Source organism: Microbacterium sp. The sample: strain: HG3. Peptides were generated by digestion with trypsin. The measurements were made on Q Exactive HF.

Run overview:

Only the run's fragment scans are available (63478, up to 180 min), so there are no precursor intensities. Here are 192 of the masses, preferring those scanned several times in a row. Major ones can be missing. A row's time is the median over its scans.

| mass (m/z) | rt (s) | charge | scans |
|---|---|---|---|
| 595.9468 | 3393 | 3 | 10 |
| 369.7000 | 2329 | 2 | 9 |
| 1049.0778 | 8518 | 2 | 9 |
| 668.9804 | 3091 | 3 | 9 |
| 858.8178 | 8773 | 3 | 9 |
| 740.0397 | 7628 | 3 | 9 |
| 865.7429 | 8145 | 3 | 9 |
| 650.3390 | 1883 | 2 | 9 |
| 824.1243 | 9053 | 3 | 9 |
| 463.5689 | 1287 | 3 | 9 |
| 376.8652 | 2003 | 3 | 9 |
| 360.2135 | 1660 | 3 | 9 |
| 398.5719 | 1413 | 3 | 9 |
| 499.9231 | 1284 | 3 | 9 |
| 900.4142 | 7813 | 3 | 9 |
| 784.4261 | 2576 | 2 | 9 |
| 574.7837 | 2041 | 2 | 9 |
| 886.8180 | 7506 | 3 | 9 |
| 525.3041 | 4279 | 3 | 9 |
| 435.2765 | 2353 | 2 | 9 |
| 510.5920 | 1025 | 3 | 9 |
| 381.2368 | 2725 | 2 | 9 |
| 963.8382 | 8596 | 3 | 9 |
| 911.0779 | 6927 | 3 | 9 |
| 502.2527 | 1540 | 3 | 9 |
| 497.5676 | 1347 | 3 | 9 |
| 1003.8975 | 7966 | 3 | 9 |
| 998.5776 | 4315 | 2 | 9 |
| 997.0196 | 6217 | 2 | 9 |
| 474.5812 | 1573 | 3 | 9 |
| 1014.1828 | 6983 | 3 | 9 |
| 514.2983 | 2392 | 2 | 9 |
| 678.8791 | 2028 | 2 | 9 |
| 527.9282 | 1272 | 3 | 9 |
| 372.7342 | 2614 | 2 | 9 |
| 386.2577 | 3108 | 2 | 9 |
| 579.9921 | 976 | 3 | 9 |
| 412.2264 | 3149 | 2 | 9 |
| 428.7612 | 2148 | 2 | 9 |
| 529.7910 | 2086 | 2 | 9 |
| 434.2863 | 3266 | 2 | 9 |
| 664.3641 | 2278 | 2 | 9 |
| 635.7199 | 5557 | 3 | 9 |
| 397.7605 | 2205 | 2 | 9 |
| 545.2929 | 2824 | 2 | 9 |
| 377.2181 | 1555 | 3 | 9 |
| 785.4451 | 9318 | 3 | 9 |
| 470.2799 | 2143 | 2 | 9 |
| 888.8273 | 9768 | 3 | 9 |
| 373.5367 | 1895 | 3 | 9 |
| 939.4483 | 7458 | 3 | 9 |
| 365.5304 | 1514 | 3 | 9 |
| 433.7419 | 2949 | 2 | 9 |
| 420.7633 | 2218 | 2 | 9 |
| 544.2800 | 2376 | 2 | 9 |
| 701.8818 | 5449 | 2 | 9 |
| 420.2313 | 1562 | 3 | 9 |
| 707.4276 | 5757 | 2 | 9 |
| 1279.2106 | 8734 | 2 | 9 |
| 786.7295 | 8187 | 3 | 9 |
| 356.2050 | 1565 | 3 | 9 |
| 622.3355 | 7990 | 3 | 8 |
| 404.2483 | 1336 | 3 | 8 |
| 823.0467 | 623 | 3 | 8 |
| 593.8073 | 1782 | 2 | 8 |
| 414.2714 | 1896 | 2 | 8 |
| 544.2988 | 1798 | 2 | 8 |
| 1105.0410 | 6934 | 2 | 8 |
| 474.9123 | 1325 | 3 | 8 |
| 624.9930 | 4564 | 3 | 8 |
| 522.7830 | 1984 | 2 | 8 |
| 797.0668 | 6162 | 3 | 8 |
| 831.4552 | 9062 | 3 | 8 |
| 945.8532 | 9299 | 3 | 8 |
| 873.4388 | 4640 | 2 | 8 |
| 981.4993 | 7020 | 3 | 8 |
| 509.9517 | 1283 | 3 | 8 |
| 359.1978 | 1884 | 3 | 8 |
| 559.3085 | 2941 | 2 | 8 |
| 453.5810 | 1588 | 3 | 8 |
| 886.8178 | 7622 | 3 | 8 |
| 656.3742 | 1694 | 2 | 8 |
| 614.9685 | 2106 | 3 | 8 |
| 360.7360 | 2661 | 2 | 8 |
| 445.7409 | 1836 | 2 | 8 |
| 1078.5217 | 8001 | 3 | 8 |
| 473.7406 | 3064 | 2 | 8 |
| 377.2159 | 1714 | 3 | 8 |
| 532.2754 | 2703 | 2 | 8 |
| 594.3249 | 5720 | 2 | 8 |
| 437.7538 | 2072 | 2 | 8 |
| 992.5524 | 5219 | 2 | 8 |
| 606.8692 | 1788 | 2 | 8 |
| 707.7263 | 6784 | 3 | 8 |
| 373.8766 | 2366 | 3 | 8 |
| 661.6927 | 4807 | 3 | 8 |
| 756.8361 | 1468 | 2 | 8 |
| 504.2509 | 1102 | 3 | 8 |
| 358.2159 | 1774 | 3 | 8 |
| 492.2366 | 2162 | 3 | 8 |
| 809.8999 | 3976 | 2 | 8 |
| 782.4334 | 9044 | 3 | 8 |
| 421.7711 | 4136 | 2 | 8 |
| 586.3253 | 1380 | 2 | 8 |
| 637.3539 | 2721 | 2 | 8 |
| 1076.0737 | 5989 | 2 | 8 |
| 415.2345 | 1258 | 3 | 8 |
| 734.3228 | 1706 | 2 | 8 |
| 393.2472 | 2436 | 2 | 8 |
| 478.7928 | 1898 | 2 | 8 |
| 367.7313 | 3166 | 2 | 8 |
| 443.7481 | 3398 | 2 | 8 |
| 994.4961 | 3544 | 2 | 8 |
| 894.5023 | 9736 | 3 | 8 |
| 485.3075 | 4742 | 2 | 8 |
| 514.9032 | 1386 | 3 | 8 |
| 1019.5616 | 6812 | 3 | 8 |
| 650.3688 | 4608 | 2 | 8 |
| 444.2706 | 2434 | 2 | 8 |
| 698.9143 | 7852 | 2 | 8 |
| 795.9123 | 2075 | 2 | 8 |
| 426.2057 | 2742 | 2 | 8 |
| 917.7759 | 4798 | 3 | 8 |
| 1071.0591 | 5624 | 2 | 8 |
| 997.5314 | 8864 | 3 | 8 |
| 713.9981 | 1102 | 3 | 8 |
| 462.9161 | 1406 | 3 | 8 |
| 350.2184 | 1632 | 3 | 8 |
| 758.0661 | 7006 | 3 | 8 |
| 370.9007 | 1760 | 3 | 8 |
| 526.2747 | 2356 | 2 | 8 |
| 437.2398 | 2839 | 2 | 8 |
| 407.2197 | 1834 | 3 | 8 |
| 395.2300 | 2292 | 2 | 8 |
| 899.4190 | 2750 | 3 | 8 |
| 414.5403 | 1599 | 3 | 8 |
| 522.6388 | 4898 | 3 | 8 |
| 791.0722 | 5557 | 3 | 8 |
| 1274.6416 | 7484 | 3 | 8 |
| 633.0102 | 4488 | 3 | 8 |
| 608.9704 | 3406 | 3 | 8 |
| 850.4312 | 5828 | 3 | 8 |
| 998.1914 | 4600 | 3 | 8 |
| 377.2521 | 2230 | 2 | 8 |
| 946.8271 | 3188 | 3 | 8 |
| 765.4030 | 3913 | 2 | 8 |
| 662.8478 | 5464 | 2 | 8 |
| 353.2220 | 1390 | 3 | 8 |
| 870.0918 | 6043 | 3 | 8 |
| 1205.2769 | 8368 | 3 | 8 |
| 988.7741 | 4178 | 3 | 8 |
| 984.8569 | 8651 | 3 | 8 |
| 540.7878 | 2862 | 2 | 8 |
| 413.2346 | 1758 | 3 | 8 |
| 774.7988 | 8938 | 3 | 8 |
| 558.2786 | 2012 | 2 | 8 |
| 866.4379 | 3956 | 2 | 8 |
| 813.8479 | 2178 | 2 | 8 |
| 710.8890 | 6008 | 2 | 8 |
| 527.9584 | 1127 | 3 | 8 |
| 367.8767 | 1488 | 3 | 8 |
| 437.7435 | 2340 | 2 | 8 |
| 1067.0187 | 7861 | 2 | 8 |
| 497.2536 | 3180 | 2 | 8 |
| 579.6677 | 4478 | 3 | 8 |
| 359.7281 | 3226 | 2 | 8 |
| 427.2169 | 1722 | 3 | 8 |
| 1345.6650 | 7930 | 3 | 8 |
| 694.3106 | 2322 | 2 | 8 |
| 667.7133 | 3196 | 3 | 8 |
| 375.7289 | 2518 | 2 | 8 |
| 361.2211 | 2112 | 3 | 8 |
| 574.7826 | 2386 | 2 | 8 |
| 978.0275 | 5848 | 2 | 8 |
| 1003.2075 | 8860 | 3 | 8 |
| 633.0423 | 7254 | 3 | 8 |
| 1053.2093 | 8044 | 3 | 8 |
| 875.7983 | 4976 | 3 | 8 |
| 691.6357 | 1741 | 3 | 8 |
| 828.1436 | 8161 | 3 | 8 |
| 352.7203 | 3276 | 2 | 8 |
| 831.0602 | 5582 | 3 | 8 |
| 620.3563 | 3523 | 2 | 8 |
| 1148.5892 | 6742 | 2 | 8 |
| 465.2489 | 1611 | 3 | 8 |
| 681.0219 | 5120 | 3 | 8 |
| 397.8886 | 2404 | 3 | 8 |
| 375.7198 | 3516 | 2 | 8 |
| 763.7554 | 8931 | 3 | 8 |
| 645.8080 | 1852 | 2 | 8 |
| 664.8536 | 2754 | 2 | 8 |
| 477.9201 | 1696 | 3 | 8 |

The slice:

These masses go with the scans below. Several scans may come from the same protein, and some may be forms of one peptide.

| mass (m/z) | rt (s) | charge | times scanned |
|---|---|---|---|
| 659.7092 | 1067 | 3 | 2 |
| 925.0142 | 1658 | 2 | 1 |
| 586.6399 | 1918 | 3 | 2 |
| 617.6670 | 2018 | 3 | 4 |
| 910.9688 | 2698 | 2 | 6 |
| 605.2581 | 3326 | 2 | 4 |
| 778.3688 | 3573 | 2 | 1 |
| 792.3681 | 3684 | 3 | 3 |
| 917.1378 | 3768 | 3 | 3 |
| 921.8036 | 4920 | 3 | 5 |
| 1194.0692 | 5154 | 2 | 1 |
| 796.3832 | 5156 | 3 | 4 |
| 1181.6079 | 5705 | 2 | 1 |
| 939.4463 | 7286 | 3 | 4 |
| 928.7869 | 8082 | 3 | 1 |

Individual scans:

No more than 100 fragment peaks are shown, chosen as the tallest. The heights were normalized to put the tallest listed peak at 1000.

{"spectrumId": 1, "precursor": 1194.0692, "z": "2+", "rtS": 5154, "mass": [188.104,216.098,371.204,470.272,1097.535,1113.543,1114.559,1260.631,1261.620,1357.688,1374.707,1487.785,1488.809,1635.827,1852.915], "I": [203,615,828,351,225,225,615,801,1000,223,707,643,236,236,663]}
Peptide call: NTYGTGC[Carbamidomethyl]FLIFNTGEEIVHSK
Chance of being right: 90%
Protein: Glycerol kinase GlpK (glpK, A0ACD4B1M4, Microbacterium maritypicum)
Fragment annotation:
371.204	y3+
470.272	y4+
1113.543	y10+
1260.631	y11+
216.098	b2+
188.104	a2+

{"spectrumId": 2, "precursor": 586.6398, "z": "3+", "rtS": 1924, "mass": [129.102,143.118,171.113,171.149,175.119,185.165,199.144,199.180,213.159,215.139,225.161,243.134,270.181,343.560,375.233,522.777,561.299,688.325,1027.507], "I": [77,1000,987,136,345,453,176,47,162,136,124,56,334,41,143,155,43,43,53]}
Peptide call: AVVIESDPETRGESLR
Chance of being right: 90%
Fragment annotation:
175.119	y1+
375.233	y3+
561.299	y5+
522.777	y9++
688.325	y12++
171.113	b2+
270.181	b3+
143.118	a2+
171.149	internal-VV-CO
185.165	internal-VI-CO
199.144	internal-VV
213.159	internal-VI
215.139	internal-IE-CO
243.134	internal-IE

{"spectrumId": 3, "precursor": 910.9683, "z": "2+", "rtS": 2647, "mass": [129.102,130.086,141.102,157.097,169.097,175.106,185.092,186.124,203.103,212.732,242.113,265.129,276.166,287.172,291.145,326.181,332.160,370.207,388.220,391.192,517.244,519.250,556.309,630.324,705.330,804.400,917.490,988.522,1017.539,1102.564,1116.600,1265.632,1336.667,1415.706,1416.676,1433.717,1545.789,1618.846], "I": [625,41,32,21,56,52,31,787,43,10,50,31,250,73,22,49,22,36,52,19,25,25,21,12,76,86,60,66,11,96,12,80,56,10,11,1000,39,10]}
Peptide call: TTGKPAYNAIVWQDTR
Chance of being right: 99%
Protein: Glycerol kinase GlpK (glpK, A0ACD4B1M4, Microbacterium maritypicum)
Fragment annotation:
276.166	y2+
391.192	y3+
519.250	y4+
705.330	y5+
804.400	y6+
917.490	y7+
988.522	y8+
1102.564	y9+
1265.632	y10+
1336.667	y11+
1433.717	y12+
1618.846	y14+
203.103	b2+
388.220	b4+
556.309	b6+
1017.539	b10+
1116.600	b11+
1545.789	b14+
1415.706	y12-H2O+
1416.676	y12-NH3+
185.092	b2-H2O+
242.113	b3-H2O+
370.207	b4-H2O+
175.106	a2+
141.102	internal-PA-CO
169.097	internal-PA
186.124	internal-GK
287.172	internal-TGK
332.160	internal-PAY
517.244	internal-PAYNA
630.324	internal-PAYNAI

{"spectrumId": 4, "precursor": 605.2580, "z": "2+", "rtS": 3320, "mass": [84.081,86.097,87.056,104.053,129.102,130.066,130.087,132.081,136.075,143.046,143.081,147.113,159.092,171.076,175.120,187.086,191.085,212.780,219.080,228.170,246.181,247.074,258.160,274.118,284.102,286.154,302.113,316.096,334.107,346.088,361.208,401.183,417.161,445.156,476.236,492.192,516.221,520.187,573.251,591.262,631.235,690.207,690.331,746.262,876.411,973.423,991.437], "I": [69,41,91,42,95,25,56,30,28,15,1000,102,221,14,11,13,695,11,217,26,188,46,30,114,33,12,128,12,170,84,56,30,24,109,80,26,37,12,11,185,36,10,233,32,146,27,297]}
Peptide call: SMDWVDDDVK
Chance of being right: 99%
Protein: Glycerol kinase GlpK (glpK, A0ACD4B1M4, Microbacterium maritypicum)
Fragment annotation:
147.113	y1+
246.181	y2+
361.208	y3+
476.236	y4+
591.262	y5+
690.331	y6+
876.411	y7+
991.437	y8+
219.080	b2+
334.107	b3+
520.187	b4+
129.102	y1-H2O+
130.087	y1-NH3+
228.170	y2-H2O+
573.251	y5-H2O+
973.423	y8-H2O+
316.096	b3-H2O+
191.085	a2+
492.192	a4+
247.074	internal-MD
258.160	internal-WV-CO
274.118	internal-DW-CO
286.154	internal-WV
302.113	internal-DW
346.088	internal-DDD
401.183	internal-DWV
445.156	internal-VDDD
84.081	imm. K-NH3
104.053	imm. M
159.092	imm. W

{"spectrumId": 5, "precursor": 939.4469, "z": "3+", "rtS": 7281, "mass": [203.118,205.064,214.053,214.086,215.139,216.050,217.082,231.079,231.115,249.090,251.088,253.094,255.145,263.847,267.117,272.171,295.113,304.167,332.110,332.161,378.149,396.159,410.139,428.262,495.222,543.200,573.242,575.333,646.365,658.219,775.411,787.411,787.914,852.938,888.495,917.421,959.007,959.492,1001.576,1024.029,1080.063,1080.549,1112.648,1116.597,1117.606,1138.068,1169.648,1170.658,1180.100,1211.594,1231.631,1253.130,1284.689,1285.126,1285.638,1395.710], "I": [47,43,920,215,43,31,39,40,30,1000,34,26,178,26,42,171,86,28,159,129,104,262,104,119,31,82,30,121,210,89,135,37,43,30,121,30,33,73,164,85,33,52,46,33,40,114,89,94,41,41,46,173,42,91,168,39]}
Peptide call: TM[Oxidation]FM[Oxidation]DLETLEWRDDILEAFGVPR
Chance of being right: 99%
Protein: Glycerol kinase GlpK (glpK, A0ACD4B1M4, Microbacterium maritypicum)
Fragment annotation:
272.171	y2+
428.262	y4+
575.333	y5+
646.365	y6+
775.411	y7+
888.495	y8+
1001.576	y9+
1116.597	y10+
1231.631	y11+
787.411	y13++
959.007	y16++
1080.063	y18++
249.090	b2+
396.159	b3+
543.200	b4+
658.219	b5+
255.145	y2-NH3+
231.079	b2-H2O+
332.161	b3-CH4SO+
378.149	b3-H2O+
215.139	internal-TL
267.117	internal-M[Oxidation]F-CO
295.113	internal-M[Oxidation]F
304.167	internal-FGV
410.139	internal-FM[Oxidation]D
573.242	internal-WRDD
787.914	y13++ M+1
1117.606	y10+ M+1
Apparently also in the isolation window: SEDLPDAVREVLAHDGPALLDVVTER/3 at m/z 939.49, with b2+ 217.082, b3+ 332.110, y11+ 1169.648, b11+ 1211.594, y12+ 1284.689, b13+ 1395.710

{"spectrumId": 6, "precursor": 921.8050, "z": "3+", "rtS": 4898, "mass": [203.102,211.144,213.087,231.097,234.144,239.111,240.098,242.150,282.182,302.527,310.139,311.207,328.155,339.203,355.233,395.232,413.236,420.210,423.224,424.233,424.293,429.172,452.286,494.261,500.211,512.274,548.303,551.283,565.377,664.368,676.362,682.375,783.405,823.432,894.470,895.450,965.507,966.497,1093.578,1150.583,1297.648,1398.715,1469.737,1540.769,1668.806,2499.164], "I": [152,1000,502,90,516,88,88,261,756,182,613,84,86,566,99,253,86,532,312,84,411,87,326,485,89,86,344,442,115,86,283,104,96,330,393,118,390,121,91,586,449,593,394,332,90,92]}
Peptide call: ETPIAGILGDQQAATFGQAAFQKGESK
Chance of being right: 99%
Protein: Glycerol kinase GlpK (glpK, A0ACD4B1M4, Microbacterium maritypicum)
Fragment annotation:
234.144	y2+
420.210	y4+
548.303	y5+
676.362	y6+
823.432	y7+
894.470	y8+
965.507	y9+
1093.578	y10+
1150.583	y11+
1297.648	y12+
1398.715	y13+
1469.737	y14+
1540.769	y15+
231.097	b2+
328.155	b3+
512.274	b5+
682.375	b7+
213.087	b2-H2O+
310.139	b3-H2O+
423.224	b4-H2O+
494.261	b5-H2O+
551.283	b6-H2O+
664.368	b7-H2O+
203.102	a2+
211.144	internal-PI
242.150	internal-IAG
282.182	internal-PIA
339.203	internal-PIAG
355.233	internal-IAGI
429.172	internal-GDQQ
452.286	internal-PIAGI

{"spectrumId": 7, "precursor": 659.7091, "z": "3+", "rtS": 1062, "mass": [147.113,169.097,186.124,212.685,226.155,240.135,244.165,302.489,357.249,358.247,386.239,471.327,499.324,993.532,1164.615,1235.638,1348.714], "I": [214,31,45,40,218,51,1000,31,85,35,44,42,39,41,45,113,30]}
Peptide call: KGSIIATGQKEHEQILPK
Chance of being right: 90%
Protein: Glycerol kinase GlpK (glpK, A0ACD4B1M4, Microbacterium maritypicum)
Fragment annotation:
147.113	y1+
244.165	y2+
357.249	y3+
993.532	y8+
186.124	b2+
386.239	b4+
499.324	b5+
226.155	y2-H2O+
169.097	b2-NH3+
358.247	a4+
471.327	a5+

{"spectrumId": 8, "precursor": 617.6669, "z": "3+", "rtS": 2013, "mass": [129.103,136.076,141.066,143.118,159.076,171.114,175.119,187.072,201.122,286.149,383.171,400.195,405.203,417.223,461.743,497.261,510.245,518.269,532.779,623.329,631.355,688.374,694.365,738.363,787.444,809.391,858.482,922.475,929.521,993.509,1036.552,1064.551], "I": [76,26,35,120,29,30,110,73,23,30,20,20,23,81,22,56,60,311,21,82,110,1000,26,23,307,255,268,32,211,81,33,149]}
Peptide call: ADLTRHDIAAVGITNQR
Chance of being right: 85%
Could also be: ADITRHDIAAVGITNQR (10%)
These differ only by I and L, which have the same mass.
Protein: Glycerol kinase GlpK (glpK, A0ACD4B1M4, Microbacterium maritypicum)
Fragment annotation for the first candidate:
175.119	y1+
417.223	y3+
518.269	y4+
631.355	y5+
688.374	y6+
787.444	y7+
858.482	y8+
929.521	y9+
187.072	b2+
694.365	b6+
809.391	b7+
405.203	b7++
922.475	b8+
461.743	b8++
993.509	b9+
497.261	b9++
1064.551	b10+
532.779	b10++
286.149	y2-NH3+
400.195	y3-NH3+
159.076	a2+
1036.552	a10+
143.118	internal-AV-CO
171.114	internal-AV
510.245	internal-TRHD

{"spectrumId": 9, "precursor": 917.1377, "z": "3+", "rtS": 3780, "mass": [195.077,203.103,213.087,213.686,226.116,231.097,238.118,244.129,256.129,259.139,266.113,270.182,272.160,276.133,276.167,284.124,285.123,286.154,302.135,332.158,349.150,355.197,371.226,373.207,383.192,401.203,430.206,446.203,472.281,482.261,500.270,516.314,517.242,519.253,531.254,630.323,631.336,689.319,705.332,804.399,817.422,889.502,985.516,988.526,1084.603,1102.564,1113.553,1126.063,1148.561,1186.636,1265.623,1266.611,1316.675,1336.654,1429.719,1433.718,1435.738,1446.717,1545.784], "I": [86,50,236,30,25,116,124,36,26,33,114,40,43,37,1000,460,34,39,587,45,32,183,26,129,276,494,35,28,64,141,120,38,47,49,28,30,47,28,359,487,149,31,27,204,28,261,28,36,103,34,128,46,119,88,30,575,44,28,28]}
Against scan 3, this peptide measures about 928.47 Da heavier. Shared peaks include that scan's y4+, y5+, y6+, y8+, y9+, y10+, y11+ and y12+. Shifted by that mass: that scan's b4+ to 1316.675 (b12+ here).
Peptide call: ETAVVWDKTTGKPAYNAIVWQDTR
Chance of being right: 99%
Protein: Glycerol kinase GlpK (glpK, A0ACD4B1M4, Microbacterium maritypicum)
Fragment annotation:
276.167	y2+
519.253	y4+
705.332	y5+
804.399	y6+
988.526	y8+
1102.564	y9+
1265.623	y10+
1336.654	y11+
1433.718	y12+
231.097	b2+
302.135	b3+
401.203	b4+
500.270	b5+
1316.675	b12+
259.139	y2-NH3+
213.087	b2-H2O+
284.124	b3-H2O+
383.192	b4-H2O+
482.261	b5-H2O+
1113.553	b10-H2O+
203.103	a2+
373.207	a4+
244.129	internal-DK
270.182	internal-AVV
272.160	internal-TAV
286.154	internal-VW
332.158	internal-PAY
349.150	internal-AYN
371.226	internal-TAVV
430.206	internal-WDK
446.203	internal-PAYN
517.242	internal-PAYNA
531.254	internal-WDKT
630.323	internal-PAYNAI

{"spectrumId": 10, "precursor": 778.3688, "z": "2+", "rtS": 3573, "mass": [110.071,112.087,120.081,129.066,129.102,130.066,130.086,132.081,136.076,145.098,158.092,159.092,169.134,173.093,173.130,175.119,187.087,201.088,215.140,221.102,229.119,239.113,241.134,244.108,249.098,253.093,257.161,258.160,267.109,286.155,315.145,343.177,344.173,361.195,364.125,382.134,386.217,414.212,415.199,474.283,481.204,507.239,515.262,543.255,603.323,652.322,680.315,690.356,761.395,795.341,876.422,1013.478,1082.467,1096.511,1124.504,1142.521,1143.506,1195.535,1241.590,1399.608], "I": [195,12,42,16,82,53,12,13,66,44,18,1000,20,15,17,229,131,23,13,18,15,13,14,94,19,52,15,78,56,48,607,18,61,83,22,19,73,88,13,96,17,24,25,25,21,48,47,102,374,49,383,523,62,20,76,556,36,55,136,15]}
Peptide call: AGWVEHDASEIWR
Chance of being right: 99%
Protein: Glycerol kinase GlpK (glpK, A0ACD4B1M4, Microbacterium maritypicum)
Fragment annotation:
175.119	y1+
361.195	y2+
474.283	y3+
603.323	y4+
690.356	y5+
761.395	y6+
876.422	y7+
1013.478	y8+
507.239	y8++
1142.521	y9+
1241.590	y10+
129.066	b2+
315.145	b3+
414.212	b4+
543.255	b5+
680.315	b6+
795.341	b7+
1195.535	b11+
158.092	y1-NH3+
344.173	y2-NH3+
1124.504	y9-H2O+
386.217	a4+
515.262	a5+
652.322	a6+
229.119	internal-VE
239.113	internal-EH-CO
244.108	internal-GW
249.098	internal-EH-H2O
253.093	internal-HD
258.160	internal-WV-CO
267.109	internal-EH
286.155	internal-WV
343.177	internal-GWV
364.125	internal-EHD-H2O
382.134	internal-EHD
415.199	internal-WVE
481.204	internal-VEHD
110.071	imm. H
112.087	imm. R-NH3
159.092	imm. W

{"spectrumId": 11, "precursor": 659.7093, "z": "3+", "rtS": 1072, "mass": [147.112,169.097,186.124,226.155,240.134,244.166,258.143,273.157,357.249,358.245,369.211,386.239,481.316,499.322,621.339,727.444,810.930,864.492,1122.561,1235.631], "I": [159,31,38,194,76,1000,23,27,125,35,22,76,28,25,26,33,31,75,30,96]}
The same precursor as scan 7 and at about the same time. Shared peaks include that scan's b2+, b4+, b5+, y1+, y2+ and y3+.
Peptide call: KGSIIATGQKEHEQILPK
Chance of being right: 99%
Protein: Glycerol kinase GlpK (glpK, A0ACD4B1M4, Microbacterium maritypicum)
Fragment annotation:
147.112	y1+
244.166	y2+
357.249	y3+
864.492	y7+
186.124	b2+
273.157	b3+
386.239	b4+
499.322	b5+
810.930	b15++
226.155	y2-H2O+
169.097	b2-NH3+
369.211	b4-NH3+
481.316	b5-H2O+
358.245	a4+
240.134	internal-KE-H2O
258.143	internal-KE

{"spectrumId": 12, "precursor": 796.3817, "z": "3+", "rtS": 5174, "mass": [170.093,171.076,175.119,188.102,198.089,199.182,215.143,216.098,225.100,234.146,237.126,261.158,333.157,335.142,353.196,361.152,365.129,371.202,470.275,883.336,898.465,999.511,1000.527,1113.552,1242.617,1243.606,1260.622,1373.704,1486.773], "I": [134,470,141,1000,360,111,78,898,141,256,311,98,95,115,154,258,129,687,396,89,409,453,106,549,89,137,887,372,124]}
The same neutral mass as scan 1, in a different charge state and at about the same time. Shared peaks include that scan's b2+, y3+, y4+, y10+ and y11+.
Peptide call: NTYGTGC[Carbamidomethyl]FLIFNTGEEIVHSK
Chance of being right: 99%
Protein: Glycerol kinase GlpK (glpK, A0ACD4B1M4, Microbacterium maritypicum)
Fragment annotation:
234.146	y2+
371.202	y3+
470.275	y4+
898.465	y8+
999.511	y9+
1113.552	y10+
1260.622	y11+
1373.704	y12+
1486.773	y13+
216.098	b2+
353.196	y3-H2O+
1242.617	y11-H2O+
1243.606	y11-NH3+
198.089	b2-H2O+
361.152	b3-H2O+
883.336	b8-H2O+
188.102	a2+
225.100	internal-HS
261.158	internal-FL
365.129	internal-GC[Carbamidomethyl]F

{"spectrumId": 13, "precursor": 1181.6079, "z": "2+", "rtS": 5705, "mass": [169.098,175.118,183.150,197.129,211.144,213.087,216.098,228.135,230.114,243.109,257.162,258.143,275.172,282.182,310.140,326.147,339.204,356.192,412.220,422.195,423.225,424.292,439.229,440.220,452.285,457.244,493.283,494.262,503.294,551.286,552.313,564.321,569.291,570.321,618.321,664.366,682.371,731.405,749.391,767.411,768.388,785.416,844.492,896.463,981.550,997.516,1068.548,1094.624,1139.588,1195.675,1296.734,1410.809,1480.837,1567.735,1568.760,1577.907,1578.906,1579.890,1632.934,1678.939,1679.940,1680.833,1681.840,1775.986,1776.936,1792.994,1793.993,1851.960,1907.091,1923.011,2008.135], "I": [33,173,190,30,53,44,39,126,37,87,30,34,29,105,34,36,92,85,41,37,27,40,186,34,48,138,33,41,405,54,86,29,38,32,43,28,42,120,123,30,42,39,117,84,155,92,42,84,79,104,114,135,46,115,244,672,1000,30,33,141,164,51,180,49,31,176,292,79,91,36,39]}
Relative to scan 6, this peptide measures about 401.19 Da lighter. Recurring here: that scan's b7+. Moved by the same mass: that scan's y6+ to 275.172 (y2+ here), y8+ to 493.283 (y4+ here), y9+ to 564.321 (y5+ here), y11+ to 749.391 (y7+ here), y12+ to 896.463 (y8+ here).
Peptide call: ETPIAGILGDQQAATFGQAAFQK
Chance of being right: 90%
Protein: Glycerol kinase GlpK (glpK, A0ACD4B1M4, Microbacterium maritypicum)
Fragment annotation:
275.172	y2+
493.283	y4+
564.321	y5+
749.391	y7+
896.463	y8+
997.516	y9+
1068.548	y10+
1139.588	y11+
1567.735	y15+
1680.833	y16+
569.291	b6+
682.371	b7+
257.162	y2-H2O+
258.143	y2-NH3+
213.087	b2-H2O+
310.140	b3-H2O+
423.225	b4-H2O+
494.262	b5-H2O+
551.286	b6-H2O+
664.366	b7-H2O+
1851.960	b19-H2O+

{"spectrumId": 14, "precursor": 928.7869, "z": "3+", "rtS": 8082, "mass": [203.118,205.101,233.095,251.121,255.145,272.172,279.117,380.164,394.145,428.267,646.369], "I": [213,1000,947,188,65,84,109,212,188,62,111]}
Compared with scan 5, this peptide measures about 31.98 Da lighter. The peaks in common include scan 5's y2+, y4+ and y6+.
Peptide call: TMFMDLETLEWRDDILEAFGVPR
Chance of being right: 60%
Protein: Glycerol kinase GlpK (glpK, A0ACD4B1M4, Microbacterium maritypicum), if the peptide is right
Fragment annotation:
272.172	y2+
428.267	y4+
646.369	y6+
233.095	b2+
380.164	b3+
255.145	y2-NH3+
205.101	a2+
251.121	internal-MF-CO
279.117	internal-MF
394.145	internal-FMD

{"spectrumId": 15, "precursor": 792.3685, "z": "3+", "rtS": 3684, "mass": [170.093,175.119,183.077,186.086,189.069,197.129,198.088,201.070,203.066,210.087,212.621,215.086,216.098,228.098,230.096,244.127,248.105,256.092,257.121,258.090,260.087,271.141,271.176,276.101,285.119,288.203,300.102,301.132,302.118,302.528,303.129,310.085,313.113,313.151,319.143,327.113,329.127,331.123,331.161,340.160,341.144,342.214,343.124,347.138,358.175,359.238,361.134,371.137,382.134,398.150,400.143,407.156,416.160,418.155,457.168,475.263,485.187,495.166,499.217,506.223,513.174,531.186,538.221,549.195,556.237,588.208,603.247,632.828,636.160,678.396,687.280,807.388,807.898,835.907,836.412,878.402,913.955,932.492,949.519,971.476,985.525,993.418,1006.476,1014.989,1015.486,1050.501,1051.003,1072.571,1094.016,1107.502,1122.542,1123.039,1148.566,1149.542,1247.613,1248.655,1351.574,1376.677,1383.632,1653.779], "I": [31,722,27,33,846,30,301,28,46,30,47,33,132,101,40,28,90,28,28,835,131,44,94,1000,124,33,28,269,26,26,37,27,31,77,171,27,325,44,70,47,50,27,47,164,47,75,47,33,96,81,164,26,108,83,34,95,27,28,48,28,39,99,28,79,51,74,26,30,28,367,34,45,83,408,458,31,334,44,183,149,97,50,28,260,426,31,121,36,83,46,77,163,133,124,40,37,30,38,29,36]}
Peptide call: MGSASDGVGGYEVTDRDTAFAIR
Chance of being right: 99%
Fragment annotation:
175.119	y1+
288.203	y2+
359.238	y3+
678.396	y6+
949.519	y8+
475.263	y8++
632.828	y11++
807.388	y14++
835.907	y15++
913.955	y17++
971.476	y18++
1014.989	y19++
1050.501	y20++
1094.016	y21++
1122.542	y22++
189.069	b2+
276.101	b3+
347.138	b4+
549.195	b6+
271.176	y2-NH3+
342.214	y3-NH3+
932.492	y8-NH3+
1148.566	y10-NH3+
1376.677	y12-NH3+
1653.779	y15-NH3+
1006.476	y19-NH3++
258.090	b3-H2O+
329.127	b4-H2O+
416.160	b5-H2O+
531.186	b6-H2O+
588.208	b7-H2O+
687.280	b8-H2O+
248.105	a3+
319.143	a4+
198.088	internal-GSA-H2O
203.066	internal-SD
216.098	internal-GSA
260.087	internal-SDG
271.141	internal-GVGG
303.129	internal-GSAS
331.123	internal-ASDG
361.134	internal-SASD
407.156	internal-GGYE
836.412	y15++ M+1
1015.486	y19++ M+1
1123.039	y22++ M+1

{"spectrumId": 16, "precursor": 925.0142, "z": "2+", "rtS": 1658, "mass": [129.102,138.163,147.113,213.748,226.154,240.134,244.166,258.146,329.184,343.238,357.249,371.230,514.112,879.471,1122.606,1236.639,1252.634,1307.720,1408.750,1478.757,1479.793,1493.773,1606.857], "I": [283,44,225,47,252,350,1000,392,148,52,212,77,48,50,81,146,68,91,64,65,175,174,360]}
Relative to scan 7, this peptide measures about 128.09 Da lighter. Recurring here: that scan's y1+, y2+ and y3+. Moved by the same mass: that scan's b4+ to 258.146 (b3+ here), b5+ to 371.230 (b4+ here).
Peptide call: GSIIATGQKEHEQILPK
Chance of being right: 90%
Protein: Glycerol kinase GlpK (glpK, A0ACD4B1M4, Microbacterium maritypicum)
Fragment annotation:
147.113	y1+
244.166	y2+
357.249	y3+
258.146	b3+
371.230	b4+
1122.606	b11+
129.102	y1-H2O+
226.154	y2-H2O+
240.134	b3-H2O+
343.238	a4+

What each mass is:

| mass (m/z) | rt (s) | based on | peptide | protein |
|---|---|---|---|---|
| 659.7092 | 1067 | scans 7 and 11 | KGSIIATGQKEHEQILPK | glpK |
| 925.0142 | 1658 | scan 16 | GSIIATGQKEHEQILPK | glpK |
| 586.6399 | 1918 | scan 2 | AVVIESDPETRGESLR | - |
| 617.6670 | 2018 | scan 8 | ADLTRHDIAAVGITNQR | glpK |
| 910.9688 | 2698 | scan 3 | TTGKPAYNAIVWQDTR | glpK |
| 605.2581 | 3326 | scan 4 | SMDWVDDDVK | glpK |
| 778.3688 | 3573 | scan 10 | AGWVEHDASEIWR | glpK |
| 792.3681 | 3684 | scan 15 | MGSASDGVGGYEVTDRDTAFAIR | - |
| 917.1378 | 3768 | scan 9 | ETAVVWDKTTGKPAYNAIVWQDTR | glpK |
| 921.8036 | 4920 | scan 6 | ETPIAGILGDQQAATFGQAAFQKGESK | glpK |
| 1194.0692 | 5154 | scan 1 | NTYGTGC[Carbamidomethyl]FLIFNTGEEIVHSK | glpK |
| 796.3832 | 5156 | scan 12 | NTYGTGC[Carbamidomethyl]FLIFNTGEEIVHSK | glpK |
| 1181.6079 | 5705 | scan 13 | ETPIAGILGDQQAATFGQAAFQK | glpK |
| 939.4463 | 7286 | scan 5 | TM[Oxidation]FM[Oxidation]DLETLEWRDDILEAFGVPR | glpK |
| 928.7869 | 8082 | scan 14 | TMFMDLETLEWRDDILEAFGVPR (uncertain) | glpK, if the peptide is right |

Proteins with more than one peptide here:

- Scans 1, 3, 4, 5, 6, 7, 8, 9, 10, 11, 12, 13 and 16: 11 peptides of Glycerol kinase GlpK (glpK, A0ACD4B1M4, Microbacterium maritypicum). These scans cover residues 23-53, 66-106, 191-213, 237-284 and 495-504 of its 504 residues. Scan 14 may belong here too.